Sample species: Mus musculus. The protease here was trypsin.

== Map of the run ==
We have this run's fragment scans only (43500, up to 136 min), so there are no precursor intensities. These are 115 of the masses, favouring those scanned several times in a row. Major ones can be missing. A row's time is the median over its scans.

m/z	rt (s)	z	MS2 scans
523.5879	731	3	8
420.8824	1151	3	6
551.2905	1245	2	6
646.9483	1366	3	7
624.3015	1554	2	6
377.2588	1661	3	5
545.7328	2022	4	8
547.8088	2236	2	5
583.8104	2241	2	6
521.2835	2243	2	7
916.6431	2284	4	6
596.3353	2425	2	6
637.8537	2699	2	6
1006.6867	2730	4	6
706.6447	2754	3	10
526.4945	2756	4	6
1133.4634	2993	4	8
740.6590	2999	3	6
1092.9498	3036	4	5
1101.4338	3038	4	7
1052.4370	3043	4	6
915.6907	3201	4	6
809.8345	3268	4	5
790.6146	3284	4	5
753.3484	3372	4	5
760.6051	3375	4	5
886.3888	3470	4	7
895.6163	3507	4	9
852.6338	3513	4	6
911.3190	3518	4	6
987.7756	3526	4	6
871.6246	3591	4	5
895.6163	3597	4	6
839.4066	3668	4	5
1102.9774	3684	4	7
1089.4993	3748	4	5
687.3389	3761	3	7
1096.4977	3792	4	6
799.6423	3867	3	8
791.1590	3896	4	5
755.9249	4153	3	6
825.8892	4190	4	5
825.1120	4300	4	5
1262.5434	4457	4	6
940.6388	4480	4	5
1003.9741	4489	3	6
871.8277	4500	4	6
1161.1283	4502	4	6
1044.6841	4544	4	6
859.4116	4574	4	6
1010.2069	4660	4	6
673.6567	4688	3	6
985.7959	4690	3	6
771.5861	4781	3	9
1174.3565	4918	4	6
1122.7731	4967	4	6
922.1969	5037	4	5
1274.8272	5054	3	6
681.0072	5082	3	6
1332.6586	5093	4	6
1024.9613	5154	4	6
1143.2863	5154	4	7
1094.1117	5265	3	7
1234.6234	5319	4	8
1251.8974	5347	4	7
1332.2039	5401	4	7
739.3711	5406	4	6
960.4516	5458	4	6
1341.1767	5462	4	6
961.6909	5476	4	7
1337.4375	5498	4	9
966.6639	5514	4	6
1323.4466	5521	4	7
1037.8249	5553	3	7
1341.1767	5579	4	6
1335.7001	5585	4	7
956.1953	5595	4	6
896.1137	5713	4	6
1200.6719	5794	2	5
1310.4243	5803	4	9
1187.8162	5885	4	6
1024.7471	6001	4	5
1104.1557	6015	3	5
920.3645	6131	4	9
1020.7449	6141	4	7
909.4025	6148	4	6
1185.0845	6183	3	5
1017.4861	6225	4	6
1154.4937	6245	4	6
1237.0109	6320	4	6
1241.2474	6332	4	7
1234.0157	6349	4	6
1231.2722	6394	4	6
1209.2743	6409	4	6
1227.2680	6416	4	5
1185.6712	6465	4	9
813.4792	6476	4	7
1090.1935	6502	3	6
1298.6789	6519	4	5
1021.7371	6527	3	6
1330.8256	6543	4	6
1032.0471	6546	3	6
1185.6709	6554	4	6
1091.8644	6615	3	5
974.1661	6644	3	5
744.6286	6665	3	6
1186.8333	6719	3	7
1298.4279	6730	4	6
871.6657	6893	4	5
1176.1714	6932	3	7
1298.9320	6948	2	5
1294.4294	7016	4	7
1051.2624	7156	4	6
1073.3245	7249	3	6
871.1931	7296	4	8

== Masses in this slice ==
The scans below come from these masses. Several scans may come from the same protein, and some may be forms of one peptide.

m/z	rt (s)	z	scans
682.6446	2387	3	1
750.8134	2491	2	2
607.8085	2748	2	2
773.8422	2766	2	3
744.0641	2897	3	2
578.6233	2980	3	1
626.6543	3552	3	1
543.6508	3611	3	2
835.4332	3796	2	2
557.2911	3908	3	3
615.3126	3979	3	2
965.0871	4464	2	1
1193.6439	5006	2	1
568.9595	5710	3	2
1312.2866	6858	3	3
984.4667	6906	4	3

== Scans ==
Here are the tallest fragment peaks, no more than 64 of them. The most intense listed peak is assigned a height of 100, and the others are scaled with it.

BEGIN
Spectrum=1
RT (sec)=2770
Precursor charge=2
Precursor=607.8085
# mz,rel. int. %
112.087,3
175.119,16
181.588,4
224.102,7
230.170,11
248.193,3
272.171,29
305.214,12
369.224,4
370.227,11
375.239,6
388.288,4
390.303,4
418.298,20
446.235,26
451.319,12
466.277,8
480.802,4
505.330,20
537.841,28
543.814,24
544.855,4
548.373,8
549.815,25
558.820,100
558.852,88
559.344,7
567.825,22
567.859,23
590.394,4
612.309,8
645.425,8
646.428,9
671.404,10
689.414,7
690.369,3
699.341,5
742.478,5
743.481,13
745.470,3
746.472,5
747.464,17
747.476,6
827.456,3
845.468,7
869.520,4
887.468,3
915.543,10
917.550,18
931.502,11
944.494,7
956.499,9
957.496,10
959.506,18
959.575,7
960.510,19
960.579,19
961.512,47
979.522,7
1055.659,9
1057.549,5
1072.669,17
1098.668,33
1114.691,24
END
Suggested sequence: [TMTpro]-LSPSSS[Phospho]PR, 0.50 / [TMTpro]-LSPS[Phospho]SSPR, 0.20
The peaks do not settle the modification site.
Source protein: DDB1- and CUL4-associated factor 10 (Dcaf10, A2AKB9), if the peptide is right
Fragments explained for the leading candidate: {"y1+": 175.119, "y2+": 272.171, "b1+": 418.298, "b2+": 505.330, "b4+": 689.414, "y6-H3PO4+": 612.309, "y7-H3PO4+": 699.341, "b4-H2O+": 671.404, "b6-H3PO4+": 845.468, "a1+": 390.303, "p-H3PO4++": 558.820, "imm(R-NH3)": 112.087, "tag ion": 305.214}

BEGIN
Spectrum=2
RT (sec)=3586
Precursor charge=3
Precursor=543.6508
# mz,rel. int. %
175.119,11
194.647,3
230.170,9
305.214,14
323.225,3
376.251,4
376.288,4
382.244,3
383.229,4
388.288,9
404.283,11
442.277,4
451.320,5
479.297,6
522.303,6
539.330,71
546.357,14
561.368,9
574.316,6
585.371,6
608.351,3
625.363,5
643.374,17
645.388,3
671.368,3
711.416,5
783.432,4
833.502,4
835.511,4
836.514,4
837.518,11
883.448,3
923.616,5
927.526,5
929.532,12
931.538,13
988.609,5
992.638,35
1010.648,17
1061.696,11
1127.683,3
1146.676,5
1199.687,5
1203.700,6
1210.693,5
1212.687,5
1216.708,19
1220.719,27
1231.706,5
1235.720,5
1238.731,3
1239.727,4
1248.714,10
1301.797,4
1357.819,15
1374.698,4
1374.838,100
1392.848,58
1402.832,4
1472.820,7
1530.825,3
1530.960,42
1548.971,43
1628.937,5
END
Suggested sequence: [TMTpro]-VSK[TMTpro]S[Phospho]PPLGR, 0.98
Source protein: Biorientation of chromosomes in cell division protein 1-like 1 (Bod1l, E9Q6J5)
Peaks accounted for: {"y1+": 175.119, "y4+": 442.277, "y5+": 539.330, "b1+": 404.283, "b3+": 923.616, "y5-NH3+": 522.303, "y6-H3PO4+": 608.351, "y8-H3PO4+": 1127.683, "b4-H3PO4+": 992.638, "a1+": 376.288, "p+": 1628.937, "tag ion": 305.214}

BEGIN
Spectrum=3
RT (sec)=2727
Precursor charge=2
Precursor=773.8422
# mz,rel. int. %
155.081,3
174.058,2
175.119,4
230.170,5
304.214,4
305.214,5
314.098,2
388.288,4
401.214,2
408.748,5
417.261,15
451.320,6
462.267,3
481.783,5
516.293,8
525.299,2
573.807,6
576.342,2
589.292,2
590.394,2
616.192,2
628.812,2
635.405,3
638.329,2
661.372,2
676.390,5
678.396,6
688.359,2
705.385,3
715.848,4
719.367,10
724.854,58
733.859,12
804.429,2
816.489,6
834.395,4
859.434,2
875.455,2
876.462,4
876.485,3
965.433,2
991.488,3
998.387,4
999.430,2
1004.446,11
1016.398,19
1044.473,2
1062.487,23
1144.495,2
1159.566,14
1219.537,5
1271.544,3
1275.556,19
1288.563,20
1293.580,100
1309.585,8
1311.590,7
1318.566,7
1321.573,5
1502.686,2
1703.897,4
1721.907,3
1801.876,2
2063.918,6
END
Suggested sequence: [Acetyl]-MEDS[Phospho]EPERK[TMTpro], 0.99
Source protein: Probable ATP-dependent RNA helicase DDX41 (Ddx41, Q91VN6)
Peaks accounted for: {"y1+": 451.320, "y4++": 417.261, "y5++": 481.783, "b1+": 174.058, "y2-NH3+": 590.394, "y4-NH3+": 816.489, "y4-NH3++": 408.748, "y6-H3PO4++": 516.293, "y7-H3PO4++": 573.807, "y8-H3PO4++": 638.329, "b5-H3PO4+": 616.192, "b8-H3PO4+": 998.387, "p-H3PO4++": 724.854, "tag ion": 305.214}

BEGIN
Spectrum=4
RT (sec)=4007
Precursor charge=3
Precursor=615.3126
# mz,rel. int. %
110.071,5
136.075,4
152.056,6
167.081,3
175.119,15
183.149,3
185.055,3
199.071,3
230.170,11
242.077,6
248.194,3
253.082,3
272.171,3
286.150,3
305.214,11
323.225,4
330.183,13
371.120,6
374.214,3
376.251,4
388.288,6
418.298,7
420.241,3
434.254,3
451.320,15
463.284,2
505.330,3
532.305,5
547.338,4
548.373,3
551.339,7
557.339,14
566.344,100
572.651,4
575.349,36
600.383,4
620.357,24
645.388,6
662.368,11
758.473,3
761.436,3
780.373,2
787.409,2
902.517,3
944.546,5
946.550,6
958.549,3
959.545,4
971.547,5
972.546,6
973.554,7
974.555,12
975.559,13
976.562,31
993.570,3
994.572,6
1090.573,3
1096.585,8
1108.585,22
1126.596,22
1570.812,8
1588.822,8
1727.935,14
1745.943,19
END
Suggested sequence: [TMTpro]-ISDPLTSS[Phospho]PGRSSR, 0.60 / [TMTpro]-ISDPLTS[Phospho]SPGRSSR, 0.15 / [TMTpro]-ISDPLT[Phospho]SSPGRSSR, 0.10
The peaks do not settle the modification site.
Source protein: DNA replication licensing factor MCM2 (Mcm2, P97310)
Fragments explained for the leading candidate: {"y1+": 175.119, "y6++": 330.183, "b1+": 418.298, "b2+": 505.330, "b3+": 620.357, "y11-H3PO4+": 1126.596, "tag ion": 305.214}

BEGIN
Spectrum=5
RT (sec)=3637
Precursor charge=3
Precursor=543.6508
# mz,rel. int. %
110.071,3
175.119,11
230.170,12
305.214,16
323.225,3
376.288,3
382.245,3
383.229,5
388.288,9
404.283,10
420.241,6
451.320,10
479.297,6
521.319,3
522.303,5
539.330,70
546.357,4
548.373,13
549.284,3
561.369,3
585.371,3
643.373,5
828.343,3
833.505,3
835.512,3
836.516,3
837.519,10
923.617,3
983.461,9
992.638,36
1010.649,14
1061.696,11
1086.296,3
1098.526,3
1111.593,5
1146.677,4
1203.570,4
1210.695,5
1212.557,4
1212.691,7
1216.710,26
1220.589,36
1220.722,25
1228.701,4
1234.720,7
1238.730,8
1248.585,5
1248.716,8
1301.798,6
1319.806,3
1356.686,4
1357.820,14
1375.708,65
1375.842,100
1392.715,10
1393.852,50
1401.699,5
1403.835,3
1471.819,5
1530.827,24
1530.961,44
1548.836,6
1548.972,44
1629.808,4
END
Same precursor as scan 2. Shared peaks include that scan's b1+, b3+, y1+ and y5+.
Suggested sequence: [TMTpro]-VSK[TMTpro]S[Phospho]PPLGR, 0.98
Source protein: Biorientation of chromosomes in cell division protein 1-like 1 (Bod1l, E9Q6J5)
Peaks accounted for: {"y1+": 175.119, "y5+": 539.330, "b1+": 404.283, "b3+": 923.617, "y5-NH3+": 522.303, "b4-H3PO4+": 992.638, "a1+": 376.288, "tag ion": 305.214}

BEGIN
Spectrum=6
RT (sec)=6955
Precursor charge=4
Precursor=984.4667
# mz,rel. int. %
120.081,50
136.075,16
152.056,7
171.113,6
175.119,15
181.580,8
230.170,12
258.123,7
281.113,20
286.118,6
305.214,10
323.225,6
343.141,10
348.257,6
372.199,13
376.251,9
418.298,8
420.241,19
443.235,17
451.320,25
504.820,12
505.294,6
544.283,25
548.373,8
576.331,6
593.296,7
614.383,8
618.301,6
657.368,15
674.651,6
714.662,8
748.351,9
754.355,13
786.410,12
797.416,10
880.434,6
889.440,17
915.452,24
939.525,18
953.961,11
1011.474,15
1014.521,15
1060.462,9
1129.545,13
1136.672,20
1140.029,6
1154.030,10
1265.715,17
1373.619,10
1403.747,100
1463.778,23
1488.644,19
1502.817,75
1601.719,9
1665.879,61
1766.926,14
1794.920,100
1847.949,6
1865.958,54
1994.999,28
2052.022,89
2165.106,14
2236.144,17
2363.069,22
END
Suggested sequence: [TMTpro]-DYRPIPELDVYEAEGLALDDEDVEELTAS[Phospho]QR, 0.98
Source protein: DNA replication licensing factor MCM2 (Mcm2, P97310)
Peaks accounted for: {"y1+": 175.119, "b1+": 420.241, "b9+": 1403.747, "b10+": 1502.817, "b11+": 1665.879, "b12+": 1794.920, "b13+": 1865.958, "b14+": 1994.999, "b15+": 2052.022, "b16+": 2165.106, "b17+": 2236.144, "y3-H3PO4+": 372.199, "y4-H3PO4+": 443.235, "y5-H3PO4+": 544.283, "y6-H3PO4+": 657.368, "y7-H3PO4+": 786.410, "y8-H3PO4+": 915.452, "y9-H3PO4+": 1014.521, "y10-H3PO4+": 1129.545, "y12-H3PO4+": 1373.619, "y13-H3PO4+": 1488.644, "y14-H3PO4+": 1601.719, "b13-H2O+": 1847.949, "a12+": 1766.926, "internal GL": 171.113, "imm(Y)": 136.075, "tag ion": 305.214}

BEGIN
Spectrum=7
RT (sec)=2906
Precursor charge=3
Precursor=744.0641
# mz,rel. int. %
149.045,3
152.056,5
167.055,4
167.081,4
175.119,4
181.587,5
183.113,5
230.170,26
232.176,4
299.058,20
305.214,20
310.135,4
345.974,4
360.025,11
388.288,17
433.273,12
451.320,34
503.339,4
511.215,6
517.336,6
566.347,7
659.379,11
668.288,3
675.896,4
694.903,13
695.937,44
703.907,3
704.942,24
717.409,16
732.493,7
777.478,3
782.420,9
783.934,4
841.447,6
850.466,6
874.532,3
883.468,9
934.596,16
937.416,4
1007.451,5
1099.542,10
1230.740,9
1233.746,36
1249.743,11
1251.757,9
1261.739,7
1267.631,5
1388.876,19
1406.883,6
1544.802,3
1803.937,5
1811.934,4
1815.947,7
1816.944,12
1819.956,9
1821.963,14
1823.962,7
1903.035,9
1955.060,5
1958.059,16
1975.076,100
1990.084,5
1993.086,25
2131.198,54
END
Suggested sequence: [TMTpro]-QK[TMTpro]S[Phospho]VSETSEDK[TMTpro], 0.99
Source protein: Biorientation of chromosomes in cell division protein 1-like 1 (Bod1l, E9Q6J5)
Peaks accounted for: {"y1+": 451.320, "y2+": 566.347, "y4+": 782.420, "y5+": 883.468, "y7+": 1099.542, "b1+": 433.273, "y9-H3PO4+": 1267.631, "y10-H3PO4++": 850.466, "b3-H3PO4+": 934.596, "b4-H3PO4++": 517.336, "b6-H3PO4+": 1249.743, "b7-H3PO4++": 675.896, "b9-H3PO4++": 783.934, "b10-H3PO4++": 841.447, "tag ion": 305.214}

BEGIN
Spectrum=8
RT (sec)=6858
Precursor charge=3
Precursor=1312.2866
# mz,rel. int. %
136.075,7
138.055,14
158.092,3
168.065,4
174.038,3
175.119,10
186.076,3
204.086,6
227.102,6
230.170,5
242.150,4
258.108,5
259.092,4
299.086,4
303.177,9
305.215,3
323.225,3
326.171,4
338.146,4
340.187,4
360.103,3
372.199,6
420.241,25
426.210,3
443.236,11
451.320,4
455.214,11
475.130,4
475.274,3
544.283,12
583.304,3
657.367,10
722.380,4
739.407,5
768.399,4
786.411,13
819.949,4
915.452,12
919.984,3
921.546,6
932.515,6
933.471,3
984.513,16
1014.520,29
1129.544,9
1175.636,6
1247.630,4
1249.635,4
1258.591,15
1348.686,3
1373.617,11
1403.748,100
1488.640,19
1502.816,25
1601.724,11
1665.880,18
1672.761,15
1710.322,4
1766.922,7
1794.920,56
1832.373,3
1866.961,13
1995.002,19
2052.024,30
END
The same neutral mass as scan 6, in a different charge state, but 2 min earlier. Recurring here: that scan's b1+, b9+, b10+, b11+, b12+, b14+, b15+ and y1+.
Suggested sequence: [TMTpro]-DYRPIPELDVYEAEGLALDDEDVEELTAS[Phospho]QR, 0.98
Source protein: DNA replication licensing factor MCM2 (Mcm2, P97310)
Peaks accounted for: {"y1+": 175.119, "y2+": 303.177, "b1+": 420.241, "b2+": 583.304, "b3+": 739.407, "b5++": 475.274, "b7+": 1175.636, "b9+": 1403.748, "b10+": 1502.816, "b11+": 1665.880, "b12+": 1794.920, "b14+": 1995.002, "b15+": 2052.024, "y1-NH3+": 158.092, "y3-H3PO4+": 372.199, "y4-H3PO4+": 443.236, "y5-H3PO4+": 544.283, "y6-H3PO4+": 657.367, "y7-H3PO4+": 786.411, "y8-H3PO4+": 915.452, "y9-H3PO4+": 1014.520, "y10-H3PO4+": 1129.544, "y11-H3PO4+": 1258.591, "y12-H3PO4+": 1373.617, "y13-H3PO4+": 1488.640, "y14-H3PO4+": 1601.724, "y15-H3PO4+": 1672.761, "b3-NH3+": 722.380, "b5-NH3+": 932.515, "a12+": 1766.922, "internal PE": 227.102, "internal GLA": 242.150, "internal AEG": 258.108, "internal EE": 259.092, "internal IPE": 340.187, "internal DDE": 360.103, "internal PELD": 455.214, "internal DDED": 475.130, "imm(Y)": 136.075, "tag ion": 305.215}

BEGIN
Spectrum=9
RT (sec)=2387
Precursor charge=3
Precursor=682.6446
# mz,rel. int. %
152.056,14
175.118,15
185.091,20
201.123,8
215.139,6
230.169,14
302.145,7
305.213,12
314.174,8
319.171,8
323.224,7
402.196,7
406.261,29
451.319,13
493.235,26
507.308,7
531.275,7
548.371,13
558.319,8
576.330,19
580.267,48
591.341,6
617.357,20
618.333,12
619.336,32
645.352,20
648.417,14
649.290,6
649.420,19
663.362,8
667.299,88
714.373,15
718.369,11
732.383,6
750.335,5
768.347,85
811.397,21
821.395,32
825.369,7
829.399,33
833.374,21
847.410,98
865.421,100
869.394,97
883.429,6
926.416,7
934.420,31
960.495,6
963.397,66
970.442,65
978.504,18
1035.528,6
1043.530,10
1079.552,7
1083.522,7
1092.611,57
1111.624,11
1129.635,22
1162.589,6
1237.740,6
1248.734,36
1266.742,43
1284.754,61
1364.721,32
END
Suggested sequence: [TMTpro]-TTS[Phospho]SSDLTTTSSSSGSR, 0.60 / [TMTpro]-TTSS[Phospho]SDLTTTSSSSGSR, 0.25 / [TMTpro]-TTSSS[Phospho]DLTTTSSSSGSR, 0.15
The peaks do not settle the modification site.
Source protein: DDB1- and CUL4-associated factor 10 (Dcaf10, A2AKB9)
Fragments explained for the leading candidate: {"y1+": 175.118, "y3+": 319.171, "y5+": 493.235, "y6+": 580.267, "y7+": 667.299, "y8+": 768.347, "y9+": 869.394, "y10+": 970.442, "y11+": 1083.522, "b1+": 406.261, "b2+": 507.308, "b6+": 963.397, "y3-NH3+": 302.145, "y7-H2O+": 649.290, "y8-H2O+": 750.335, "b3-H3PO4+": 576.330, "b4-H3PO4+": 663.362, "b6-H3PO4+": 865.421, "b7-H3PO4+": 978.504, "b8-H3PO4+": 1079.552, "internal LT": 215.139, "tag ion": 305.213}

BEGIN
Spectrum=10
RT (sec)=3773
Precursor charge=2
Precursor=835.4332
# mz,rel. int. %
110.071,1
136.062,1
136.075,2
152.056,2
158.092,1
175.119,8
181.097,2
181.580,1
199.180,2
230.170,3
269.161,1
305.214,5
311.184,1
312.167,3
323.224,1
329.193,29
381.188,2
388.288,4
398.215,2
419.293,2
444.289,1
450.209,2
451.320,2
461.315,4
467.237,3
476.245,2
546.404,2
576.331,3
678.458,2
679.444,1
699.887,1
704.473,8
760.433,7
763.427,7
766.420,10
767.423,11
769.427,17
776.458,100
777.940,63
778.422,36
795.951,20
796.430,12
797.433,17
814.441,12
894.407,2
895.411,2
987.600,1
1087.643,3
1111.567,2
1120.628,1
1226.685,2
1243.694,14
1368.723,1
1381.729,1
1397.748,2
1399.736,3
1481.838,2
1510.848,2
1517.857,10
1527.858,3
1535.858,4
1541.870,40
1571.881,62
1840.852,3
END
Suggested sequence: [TMTpro]-RISDPLTSS[Phospho]PGR, 0.95
Source protein: DNA replication licensing factor MCM2 (Mcm2, P97310)
Peaks accounted for: {"y1+": 175.119, "y3+": 329.193, "y8+": 894.407, "b1+": 461.315, "b4+": 776.458, "b7+": 1087.643, "y1-NH3+": 158.092, "y3-H2O+": 311.184, "y3-NH3+": 312.167, "y4-H3PO4+": 398.215, "y8-H3PO4+": 796.430, "y11-H3PO4+": 1111.567, "b9-H3PO4+": 1243.694, "a2+": 546.404, "tag ion": 305.214, "y8+ M+1": 895.411}

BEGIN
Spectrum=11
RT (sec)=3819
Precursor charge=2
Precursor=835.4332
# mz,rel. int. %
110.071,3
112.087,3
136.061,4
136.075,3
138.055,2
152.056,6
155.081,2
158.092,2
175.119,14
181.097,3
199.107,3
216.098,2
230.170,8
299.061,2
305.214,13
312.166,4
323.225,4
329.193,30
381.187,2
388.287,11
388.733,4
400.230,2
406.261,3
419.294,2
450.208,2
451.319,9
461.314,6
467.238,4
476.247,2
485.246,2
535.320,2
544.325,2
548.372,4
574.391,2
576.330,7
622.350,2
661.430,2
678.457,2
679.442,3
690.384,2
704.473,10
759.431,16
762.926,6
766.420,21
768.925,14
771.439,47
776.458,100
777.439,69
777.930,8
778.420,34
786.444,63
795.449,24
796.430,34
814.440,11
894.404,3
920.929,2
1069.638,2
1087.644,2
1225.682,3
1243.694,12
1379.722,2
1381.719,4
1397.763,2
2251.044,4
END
The same precursor as scan 10. Recurring here: that scan's b1+, b4+, b7+, y1+, y3+ and y8+.
Suggested sequence: [TMTpro]-RISDPLTSS[Phospho]PGR, 0.85 / [TMTpro]-RISDPLTS[Phospho]SPGR, 0.10
The peaks do not settle the modification site.
Source protein: DNA replication licensing factor MCM2 (Mcm2, P97310)
Fragments explained for the leading candidate: {"y1+": 175.119, "y3+": 329.193, "y8+": 894.404, "b1+": 461.314, "b3+": 661.430, "b4+": 776.458, "b7+": 1087.644, "b7++": 544.325, "y1-NH3+": 158.092, "y3-NH3+": 312.166, "y5-H3PO4+": 485.246, "y8-H3PO4+": 796.430, "b4-NH3+": 759.431, "b7-H2O+": 1069.638, "b7-H2O++": 535.320, "b9-H3PO4+": 1243.694, "b9-H3PO4++": 622.350, "b11-H3PO4+": 1397.763, "p-H3PO4++": 786.444, "internal PG": 155.081, "imm(R-NH3)": 112.087, "tag ion": 305.214}

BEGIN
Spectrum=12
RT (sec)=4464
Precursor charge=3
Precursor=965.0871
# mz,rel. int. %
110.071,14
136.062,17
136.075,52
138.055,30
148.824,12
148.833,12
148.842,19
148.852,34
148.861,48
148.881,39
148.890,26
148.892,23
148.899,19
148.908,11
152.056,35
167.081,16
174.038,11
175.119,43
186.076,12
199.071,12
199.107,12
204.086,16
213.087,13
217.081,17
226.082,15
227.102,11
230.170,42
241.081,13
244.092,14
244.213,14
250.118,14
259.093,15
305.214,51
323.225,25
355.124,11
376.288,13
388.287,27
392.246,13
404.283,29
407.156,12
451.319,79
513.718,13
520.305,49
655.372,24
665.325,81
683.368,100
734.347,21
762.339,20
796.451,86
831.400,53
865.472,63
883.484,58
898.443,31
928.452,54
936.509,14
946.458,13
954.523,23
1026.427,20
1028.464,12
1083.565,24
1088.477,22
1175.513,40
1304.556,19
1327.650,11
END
Suggested sequence: [TMTpro]-SQYLSAEENYESC[Carbamidomethyl]PPS[Phospho]PYTER picked at isotope +2, 0.98
Source protein: Low-density lipoprotein receptor-related protein 6 (Lrp6, O88572)
Peaks accounted for: {"y1+": 175.119, "y5+": 665.325, "y8+": 1026.427, "y8++": 513.718, "b1+": 392.246, "b2+": 520.305, "b3+": 683.368, "b4+": 796.451, "b5+": 883.484, "b6+": 954.523, "b7+": 1083.565, "y6-H3PO4+": 734.347, "y7-H3PO4+": 831.400, "y8-H3PO4+": 928.452, "y9-H3PO4+": 1088.477, "y10-H3PO4+": 1175.513, "y11-H3PO4+": 1304.556, "b5-H2O+": 865.472, "b6-H2O+": 936.509, "a3+": 655.372, "internal ES-H2O": 199.071, "internal ES": 217.081, "internal EN-H2O": 226.082, "internal EE-H2O": 241.081, "internal EN": 244.092, "internal EE": 259.093, "internal ENY": 407.156, "imm(Y)": 136.075, "tag ion": 305.214}

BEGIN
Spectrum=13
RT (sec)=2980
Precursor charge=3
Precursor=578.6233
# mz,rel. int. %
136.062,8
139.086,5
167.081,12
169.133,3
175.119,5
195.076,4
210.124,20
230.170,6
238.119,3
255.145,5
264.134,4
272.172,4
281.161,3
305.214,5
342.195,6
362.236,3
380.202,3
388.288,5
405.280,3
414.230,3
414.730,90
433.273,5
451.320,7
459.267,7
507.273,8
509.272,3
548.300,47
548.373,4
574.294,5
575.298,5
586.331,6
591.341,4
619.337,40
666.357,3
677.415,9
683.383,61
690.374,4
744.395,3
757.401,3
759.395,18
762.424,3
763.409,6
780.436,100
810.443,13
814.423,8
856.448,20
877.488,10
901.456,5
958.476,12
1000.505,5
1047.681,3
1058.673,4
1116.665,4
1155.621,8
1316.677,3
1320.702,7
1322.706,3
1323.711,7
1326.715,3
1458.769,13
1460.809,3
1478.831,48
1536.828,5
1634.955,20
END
Suggested sequence: [TMTpro]-GADAAS[Phospho]PPPVAGSPR, 0.99
Source protein: DDB1- and CUL4-associated factor 10 (Dcaf10, A2AKB9)
Peaks accounted for: {"y1+": 175.119, "y2+": 272.172, "y6+": 586.331, "y7+": 683.383, "y7++": 342.195, "y8+": 780.436, "y9+": 877.488, "b1+": 362.236, "b2+": 433.273, "b3+": 548.300, "b4+": 619.337, "b5+": 690.374, "y2-NH3+": 255.145, "y7-NH3+": 666.357, "y8-H2O+": 762.424, "y8-NH3+": 763.409, "y11-H3PO4++": 509.272, "b6-H3PO4+": 759.395, "b7-H3PO4+": 856.448, "a2+": 405.280, "a4+": 591.341, "tag ion": 305.214}

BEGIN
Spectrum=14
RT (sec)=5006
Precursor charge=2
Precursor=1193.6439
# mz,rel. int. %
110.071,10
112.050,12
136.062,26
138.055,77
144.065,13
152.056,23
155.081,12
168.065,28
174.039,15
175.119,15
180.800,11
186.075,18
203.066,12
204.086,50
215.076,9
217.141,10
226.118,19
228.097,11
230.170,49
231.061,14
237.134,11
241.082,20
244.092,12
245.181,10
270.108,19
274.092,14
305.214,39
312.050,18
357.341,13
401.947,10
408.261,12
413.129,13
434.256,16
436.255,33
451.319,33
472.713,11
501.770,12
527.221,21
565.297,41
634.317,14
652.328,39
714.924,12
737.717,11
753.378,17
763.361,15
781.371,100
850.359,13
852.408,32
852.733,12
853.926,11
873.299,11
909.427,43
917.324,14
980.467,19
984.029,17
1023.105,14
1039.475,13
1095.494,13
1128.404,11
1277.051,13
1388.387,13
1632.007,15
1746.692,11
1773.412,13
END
Suggested sequence: none found

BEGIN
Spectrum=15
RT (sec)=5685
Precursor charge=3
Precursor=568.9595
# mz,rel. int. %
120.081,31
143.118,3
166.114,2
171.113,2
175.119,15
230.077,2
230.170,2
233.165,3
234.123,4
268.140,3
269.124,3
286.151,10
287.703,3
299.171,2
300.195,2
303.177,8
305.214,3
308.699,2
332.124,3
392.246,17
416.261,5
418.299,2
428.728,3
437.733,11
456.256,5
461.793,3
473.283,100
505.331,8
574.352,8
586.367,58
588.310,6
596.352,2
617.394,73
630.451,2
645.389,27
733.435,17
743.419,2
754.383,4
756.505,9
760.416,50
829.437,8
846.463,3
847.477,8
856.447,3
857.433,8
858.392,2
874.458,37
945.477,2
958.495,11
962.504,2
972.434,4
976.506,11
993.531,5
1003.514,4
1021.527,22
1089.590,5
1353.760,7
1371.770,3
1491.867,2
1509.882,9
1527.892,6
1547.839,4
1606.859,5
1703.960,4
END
Suggested sequence: [TMTpro]-SLS[Phospho]ADNFIGIQR, 0.99
Source protein: Cyclin-Y-like protein 1 (Ccnyl1, D3YUJ3)
Peaks accounted for: {"y1+": 175.119, "y2+": 303.177, "y3+": 416.261, "y4+": 473.283, "y5+": 586.367, "y6+": 733.435, "y7+": 847.477, "y8+": 962.504, "b1+": 392.246, "b2+": 505.331, "b5+": 858.392, "b6+": 972.434, "y2-NH3+": 286.151, "y4-NH3+": 456.256, "y8-NH3+": 945.477, "b3-H3PO4+": 574.352, "b4-H3PO4+": 645.389, "b5-H3PO4+": 760.416, "b6-H3PO4+": 874.458, "b7-H3PO4+": 1021.527, "internal IG-CO": 143.118, "internal IG": 171.113, "internal DN": 230.077, "internal GIQ": 299.171, "imm(F)": 120.081, "tag ion": 305.214}

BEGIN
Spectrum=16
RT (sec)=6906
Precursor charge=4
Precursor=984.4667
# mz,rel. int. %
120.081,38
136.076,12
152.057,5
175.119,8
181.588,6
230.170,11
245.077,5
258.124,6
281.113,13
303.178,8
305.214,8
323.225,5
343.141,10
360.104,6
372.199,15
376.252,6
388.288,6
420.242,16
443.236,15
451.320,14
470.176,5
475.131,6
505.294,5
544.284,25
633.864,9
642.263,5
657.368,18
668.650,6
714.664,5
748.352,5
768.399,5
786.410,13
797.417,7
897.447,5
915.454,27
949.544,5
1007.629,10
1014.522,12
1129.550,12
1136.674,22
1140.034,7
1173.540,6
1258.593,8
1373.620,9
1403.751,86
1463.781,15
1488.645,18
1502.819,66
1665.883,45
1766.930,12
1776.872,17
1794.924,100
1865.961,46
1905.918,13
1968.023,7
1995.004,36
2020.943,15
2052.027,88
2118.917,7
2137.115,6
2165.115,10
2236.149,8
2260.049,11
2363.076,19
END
The same precursor as scan 6. The peaks in common include that scan's b11+, b12+, b13+, b14+, b15+, b16+, b17+ and y1+.
Suggested sequence: [TMTpro]-DYRPIPELDVYEAEGLALDDEDVEELTAS[Phospho]QR, 0.99
Source protein: DNA replication licensing factor MCM2 (Mcm2, P97310)
Peaks accounted for: {"y1+": 175.119, "y2+": 303.178, "y3+": 470.176, "y5+": 642.263, "b1+": 420.242, "b5+": 949.544, "b9+": 1403.751, "b10+": 1502.819, "b11+": 1665.883, "b12+": 1794.924, "b13+": 1865.961, "b14+": 1995.004, "b15+": 2052.027, "b16+": 2165.115, "b17+": 2236.149, "y3-H3PO4+": 372.199, "y4-H3PO4+": 443.236, "y5-H3PO4+": 544.284, "y6-H3PO4+": 657.368, "y7-H3PO4+": 786.410, "y8-H3PO4+": 915.454, "y9-H3PO4+": 1014.522, "y10-H3PO4+": 1129.550, "y11-H3PO4+": 1258.593, "y12-H3PO4+": 1373.620, "y13-H3PO4+": 1488.645, "a12+": 1766.930, "a16+": 2137.115, "internal DE": 245.077, "internal DDE": 360.104, "internal DDED": 475.131, "imm(Y)": 136.076, "tag ion": 305.214}

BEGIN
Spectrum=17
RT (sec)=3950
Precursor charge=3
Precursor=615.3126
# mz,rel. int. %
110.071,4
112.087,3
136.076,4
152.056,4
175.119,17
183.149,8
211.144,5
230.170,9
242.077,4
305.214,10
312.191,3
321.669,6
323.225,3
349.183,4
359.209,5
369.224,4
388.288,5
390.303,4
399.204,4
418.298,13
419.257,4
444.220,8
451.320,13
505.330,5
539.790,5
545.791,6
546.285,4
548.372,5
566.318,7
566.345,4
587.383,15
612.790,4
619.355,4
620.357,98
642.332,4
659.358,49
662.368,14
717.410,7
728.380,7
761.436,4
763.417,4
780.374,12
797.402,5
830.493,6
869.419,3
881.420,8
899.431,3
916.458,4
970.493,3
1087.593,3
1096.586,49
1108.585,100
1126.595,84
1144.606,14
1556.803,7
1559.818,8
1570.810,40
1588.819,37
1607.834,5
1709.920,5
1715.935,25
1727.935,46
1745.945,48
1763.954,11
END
Suggested sequence: [TMTpro]-ISDPLTSS[Phospho]PGRSSR, 0.90 / [TMTpro]-ISDPLTS[Phospho]SPGRSSR, 0.05
The peaks do not settle the modification site.
Source protein: DNA replication licensing factor MCM2 (Mcm2, P97310)
Fragments explained for the leading candidate: {"y1+": 175.119, "y3+": 349.183, "y6+": 659.358, "y11++": 612.790, "b1+": 418.298, "b2+": 505.330, "b3+": 620.357, "b4+": 717.410, "b5+": 830.493, "y6-NH3+": 642.332, "y6-NH3++": 321.669, "y7-H3PO4+": 728.380, "y9-H3PO4+": 916.458, "y11-H3PO4+": 1126.595, "b8-H3PO4+": 1087.593, "a1+": 390.303, "internal PLT": 312.191, "imm(R-NH3)": 112.087, "tag ion": 305.214}

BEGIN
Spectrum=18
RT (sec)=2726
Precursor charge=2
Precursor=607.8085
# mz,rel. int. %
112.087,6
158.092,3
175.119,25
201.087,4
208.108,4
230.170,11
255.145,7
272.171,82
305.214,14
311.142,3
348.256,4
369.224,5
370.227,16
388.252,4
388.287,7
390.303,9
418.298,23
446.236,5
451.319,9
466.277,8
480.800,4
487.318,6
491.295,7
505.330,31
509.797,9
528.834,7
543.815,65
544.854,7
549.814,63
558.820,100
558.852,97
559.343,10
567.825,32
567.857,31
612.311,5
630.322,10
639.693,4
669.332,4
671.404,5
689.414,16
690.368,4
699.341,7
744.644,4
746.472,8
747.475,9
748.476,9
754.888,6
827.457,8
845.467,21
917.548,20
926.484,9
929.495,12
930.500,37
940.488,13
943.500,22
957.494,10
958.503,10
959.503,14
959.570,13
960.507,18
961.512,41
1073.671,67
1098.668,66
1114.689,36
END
Suggested sequence: [TMTpro]-LSPSSS[Phospho]PR, 0.70 / [TMTpro]-LSPS[Phospho]SSPR, 0.05
The peaks do not settle the modification site.
Source protein: DDB1- and CUL4-associated factor 10 (Dcaf10, A2AKB9), if the peptide is right
Fragments explained for the leading candidate: {"y1+": 175.119, "y2+": 272.171, "b1+": 418.298, "b2+": 505.330, "b4+": 689.414, "y1-NH3+": 158.092, "y2-NH3+": 255.145, "y6-H3PO4+": 612.311, "y7-H3PO4+": 699.341, "b2-H2O+": 487.318, "b4-H2O+": 671.404, "b6-H3PO4+": 845.467, "a1+": 390.303, "p-H3PO4++": 558.820, "imm(R-NH3)": 112.087, "tag ion": 305.214}

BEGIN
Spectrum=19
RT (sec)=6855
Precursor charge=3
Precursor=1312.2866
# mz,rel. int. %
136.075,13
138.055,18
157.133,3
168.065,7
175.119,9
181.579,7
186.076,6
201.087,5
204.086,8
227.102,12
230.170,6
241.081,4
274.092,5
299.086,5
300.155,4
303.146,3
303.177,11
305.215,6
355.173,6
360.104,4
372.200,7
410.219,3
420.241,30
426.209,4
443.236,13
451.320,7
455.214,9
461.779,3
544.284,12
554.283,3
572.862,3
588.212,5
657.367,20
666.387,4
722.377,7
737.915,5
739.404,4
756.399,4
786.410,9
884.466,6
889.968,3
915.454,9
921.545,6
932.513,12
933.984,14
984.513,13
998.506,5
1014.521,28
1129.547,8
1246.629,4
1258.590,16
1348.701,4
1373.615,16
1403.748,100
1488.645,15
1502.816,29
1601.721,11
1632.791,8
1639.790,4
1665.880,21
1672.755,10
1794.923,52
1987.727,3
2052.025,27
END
The same precursor as scan 8 and at about the same time. Shared peaks include that scan's b3+, b9+, b10+, b11+, b12+, b15+, y1+ and y2+.
Suggested sequence: [TMTpro]-DYRPIPELDVYEAEGLALDDEDVEELTAS[Phospho]QR, 0.99
Source protein: DNA replication licensing factor MCM2 (Mcm2, P97310)
Peaks accounted for: {"y1+": 175.119, "y2+": 303.177, "b1+": 420.241, "b3+": 739.404, "b9+": 1403.748, "b10+": 1502.816, "b11+": 1665.880, "b12+": 1794.923, "b15+": 2052.025, "y3-H3PO4+": 372.200, "y4-H3PO4+": 443.236, "y5-H3PO4+": 544.284, "y6-H3PO4+": 657.367, "y7-H3PO4+": 786.410, "y8-H3PO4+": 915.454, "y9-H3PO4+": 1014.521, "y10-H3PO4+": 1129.547, "y11-H3PO4+": 1258.590, "y12-H3PO4+": 1373.615, "y13-H3PO4+": 1488.645, "y14-H3PO4+": 1601.721, "y15-H3PO4+": 1672.755, "b3-NH3+": 722.377, "b4-NH3++": 410.219, "b5-NH3+": 932.513, "internal EA": 201.087, "internal PE": 227.102, "internal EGL": 300.155, "internal DDE": 360.104, "internal PELD": 455.214, "internal PELDV": 554.283, "imm(Y)": 136.075, "tag ion": 305.215}

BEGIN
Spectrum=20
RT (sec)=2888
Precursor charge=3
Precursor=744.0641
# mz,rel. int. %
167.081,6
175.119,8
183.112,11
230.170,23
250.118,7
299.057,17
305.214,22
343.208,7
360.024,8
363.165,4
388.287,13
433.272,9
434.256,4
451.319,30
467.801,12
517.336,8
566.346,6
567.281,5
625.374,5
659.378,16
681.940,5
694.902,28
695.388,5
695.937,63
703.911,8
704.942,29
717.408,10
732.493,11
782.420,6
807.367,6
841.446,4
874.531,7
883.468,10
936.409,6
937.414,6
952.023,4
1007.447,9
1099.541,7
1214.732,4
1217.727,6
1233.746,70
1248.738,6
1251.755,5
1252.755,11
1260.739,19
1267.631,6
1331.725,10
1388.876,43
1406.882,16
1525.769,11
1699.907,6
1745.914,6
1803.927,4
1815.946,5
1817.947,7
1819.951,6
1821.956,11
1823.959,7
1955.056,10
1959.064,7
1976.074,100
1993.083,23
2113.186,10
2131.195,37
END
The same precursor as scan 7 and at about the same time. Recurring here: scan 7's b1+, y1+, y2+, y4+, y5+ and y7+.
Suggested sequence: [TMTpro]-QK[TMTpro]S[Phospho]VSETSEDK[TMTpro], 0.90
Source protein: Biorientation of chromosomes in cell division protein 1-like 1 (Bod1l, E9Q6J5)
Peaks accounted for: {"y1+": 451.319, "y2+": 566.346, "y3+": 695.388, "y4+": 782.420, "y5+": 883.468, "y7+": 1099.541, "b1+": 433.272, "y9-H3PO4+": 1267.631, "b3-H3PO4++": 467.801, "b4-H3PO4++": 517.336, "b6-H3PO4++": 625.374, "b10-H3PO4++": 841.446, "tag ion": 305.214}

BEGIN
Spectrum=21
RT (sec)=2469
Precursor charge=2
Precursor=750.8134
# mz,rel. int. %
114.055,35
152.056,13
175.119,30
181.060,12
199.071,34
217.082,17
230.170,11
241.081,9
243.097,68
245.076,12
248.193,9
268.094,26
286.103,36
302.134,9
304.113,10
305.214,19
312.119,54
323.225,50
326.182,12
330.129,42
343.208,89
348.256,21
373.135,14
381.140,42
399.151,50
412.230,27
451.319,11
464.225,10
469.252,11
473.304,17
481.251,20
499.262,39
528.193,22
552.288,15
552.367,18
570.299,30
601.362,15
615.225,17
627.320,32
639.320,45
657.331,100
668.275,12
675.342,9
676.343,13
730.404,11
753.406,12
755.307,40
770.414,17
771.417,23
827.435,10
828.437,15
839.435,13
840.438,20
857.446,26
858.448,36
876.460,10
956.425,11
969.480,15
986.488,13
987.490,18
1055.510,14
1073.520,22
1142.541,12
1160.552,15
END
Suggested sequence: [Acetyl]-AESSESLSASS[Phospho]PAR, 0.98
Source protein: DNA replication licensing factor MCM2 (Mcm2, P97310)
Peaks accounted for: {"y1+": 175.119, "y3+": 343.208, "y6+": 668.275, "y7+": 755.307, "b1+": 114.055, "b2+": 243.097, "b3+": 330.129, "y3-NH3+": 326.182, "y4-H3PO4+": 412.230, "y5-H3PO4+": 499.262, "y6-H3PO4+": 570.299, "y7-H3PO4+": 657.331, "y8-H3PO4+": 770.414, "y9-H3PO4+": 857.446, "y10-H3PO4+": 986.488, "y11-H3PO4+": 1073.520, "y12-H3PO4+": 1160.552, "b3-H2O+": 312.119, "b4-H2O+": 399.151, "b5-H2O+": 528.193, "b6-H2O+": 615.225, "a3+": 302.134, "internal ES-H2O": 199.071, "internal ES": 217.082, "internal ESS-H2O": 286.103, "internal ESS": 304.113}

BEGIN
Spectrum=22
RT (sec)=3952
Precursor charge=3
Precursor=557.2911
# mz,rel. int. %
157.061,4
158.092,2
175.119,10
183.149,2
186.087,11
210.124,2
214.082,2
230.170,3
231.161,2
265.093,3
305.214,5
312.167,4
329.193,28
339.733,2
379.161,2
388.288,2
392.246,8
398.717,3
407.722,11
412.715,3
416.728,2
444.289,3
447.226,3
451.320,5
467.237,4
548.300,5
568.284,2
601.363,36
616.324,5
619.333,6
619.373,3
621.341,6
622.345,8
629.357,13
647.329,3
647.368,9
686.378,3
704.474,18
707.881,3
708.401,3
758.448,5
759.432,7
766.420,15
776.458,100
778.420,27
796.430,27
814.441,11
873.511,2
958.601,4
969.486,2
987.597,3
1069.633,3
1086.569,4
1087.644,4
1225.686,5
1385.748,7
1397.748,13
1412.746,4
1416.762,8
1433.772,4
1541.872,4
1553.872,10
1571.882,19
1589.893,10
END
The same neutral mass as scan 10, at another charge, but 3 min later. The peaks in common include scan 10's b4+, b7+, y1+ and y3+.
Suggested sequence: [TMTpro]-RISDPLTSS[Phospho]PGR, 0.80 / [TMTpro]-RISDPLTS[Phospho]SPGR, 0.15
The peaks do not settle the modification site.
Source protein: DNA replication licensing factor MCM2 (Mcm2, P97310)
Fragments explained for the leading candidate: {"y1+": 175.119, "y3+": 329.193, "b1++": 231.161, "b4+": 776.458, "b5+": 873.511, "b7+": 1087.644, "y1-NH3+": 158.092, "y3-NH3+": 312.167, "y8-H3PO4+": 796.430, "y8-H3PO4++": 398.717, "b4-H2O+": 758.448, "b4-NH3+": 759.432, "b7-H2O+": 1069.633, "tag ion": 305.214}

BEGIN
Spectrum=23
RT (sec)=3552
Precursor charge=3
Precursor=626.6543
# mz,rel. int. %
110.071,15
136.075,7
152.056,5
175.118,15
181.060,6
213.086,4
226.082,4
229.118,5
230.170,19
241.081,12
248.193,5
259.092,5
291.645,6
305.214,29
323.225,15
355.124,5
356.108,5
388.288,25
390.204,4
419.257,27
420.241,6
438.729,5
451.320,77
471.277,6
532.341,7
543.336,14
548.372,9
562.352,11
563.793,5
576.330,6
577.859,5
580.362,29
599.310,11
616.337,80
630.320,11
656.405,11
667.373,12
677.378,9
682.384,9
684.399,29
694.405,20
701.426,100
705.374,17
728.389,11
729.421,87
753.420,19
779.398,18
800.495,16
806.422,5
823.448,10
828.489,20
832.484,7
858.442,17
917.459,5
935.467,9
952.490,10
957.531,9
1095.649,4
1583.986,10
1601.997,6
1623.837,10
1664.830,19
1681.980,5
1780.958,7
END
Suggested sequence: [TMTpro]-NQS[Phospho]LVEENEK[TMTpro], 0.99
Source protein: Chromosome-associated kinesin KIF4 (Kif4, P33174)
Peaks accounted for: {"y1+": 451.320, "y2+": 580.362, "y3+": 694.405, "y4+": 823.448, "y5+": 952.490, "b1+": 419.257, "y2-H2O+": 562.352, "y3-NH3+": 677.378, "y4-NH3+": 806.422, "y5-NH3+": 935.467, "b3-H3PO4+": 616.337, "b4-H3PO4+": 729.421, "b5-H3PO4+": 828.489, "b6-H3PO4+": 957.531, "tag ion": 305.214}

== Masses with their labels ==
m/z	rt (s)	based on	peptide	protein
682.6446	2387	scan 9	[TMTpro]-TTS[Phospho]SSDLTTTSSSSGSR (site uncertain)	Dcaf10
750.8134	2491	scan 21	[Acetyl]-AESSESLSASS[Phospho]PAR	Mcm2
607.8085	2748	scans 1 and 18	[TMTpro]-LSPSSS[Phospho]PR (uncertain)	Dcaf10, if the peptide is right
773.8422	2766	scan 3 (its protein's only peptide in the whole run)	[Acetyl]-MEDS[Phospho]EPERK[TMTpro]	Ddx41 (rests on one peptide)
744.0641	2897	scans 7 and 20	[TMTpro]-QK[TMTpro]S[Phospho]VSETSEDK[TMTpro]	Bod1l
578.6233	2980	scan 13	[TMTpro]-GADAAS[Phospho]PPPVAGSPR	Dcaf10
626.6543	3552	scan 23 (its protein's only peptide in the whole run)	[TMTpro]-NQS[Phospho]LVEENEK[TMTpro]	Kif4 (rests on one peptide)
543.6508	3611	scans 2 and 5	[TMTpro]-VSK[TMTpro]S[Phospho]PPLGR	Bod1l
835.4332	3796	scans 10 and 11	[TMTpro]-RISDPLTSS[Phospho]PGR	Mcm2
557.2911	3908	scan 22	[TMTpro]-RISDPLTSS[Phospho]PGR (site uncertain)	Mcm2
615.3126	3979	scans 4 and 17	[TMTpro]-ISDPLTSS[Phospho]PGRSSR (site uncertain)	Mcm2
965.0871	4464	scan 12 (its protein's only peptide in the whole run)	[TMTpro]-SQYLSAEENYESC[Carbamidomethyl]PPS[Phospho]PYTER picked at isotope +2	Lrp6 (rests on one peptide)
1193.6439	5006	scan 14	not assigned	-
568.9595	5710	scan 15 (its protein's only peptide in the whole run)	[TMTpro]-SLS[Phospho]ADNFIGIQR	Ccnyl1 (rests on one peptide)
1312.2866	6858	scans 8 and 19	[TMTpro]-DYRPIPELDVYEAEGLALDDEDVEELTAS[Phospho]QR	Mcm2
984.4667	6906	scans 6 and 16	[TMTpro]-DYRPIPELDVYEAEGLALDDEDVEELTAS[Phospho]QR	Mcm2

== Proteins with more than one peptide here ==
- Scans 2, 5, 7 and 20: 2 peptides of Biorientation of chromosomes in cell division protein 1-like 1 (Bod1l, E9Q6J5). These scans cover residues 2905-2915 and 2986-2994 of its 3032 residues.
- Scans 4, 6, 8, 10, 11, 16, 17, 19, 21 and 22: 4 peptides of DNA replication licensing factor MCM2 (Mcm2, P97310). These scans cover residues 2-15, 19-33 and 80-110 of its 904 residues.
- Scans 9 and 13: 2 peptides of DDB1- and CUL4-associated factor 10 (Dcaf10, A2AKB9). These scans cover residues 45-59 and 354-370 of its 566 residues. Scans 1 and 18 may belong here too.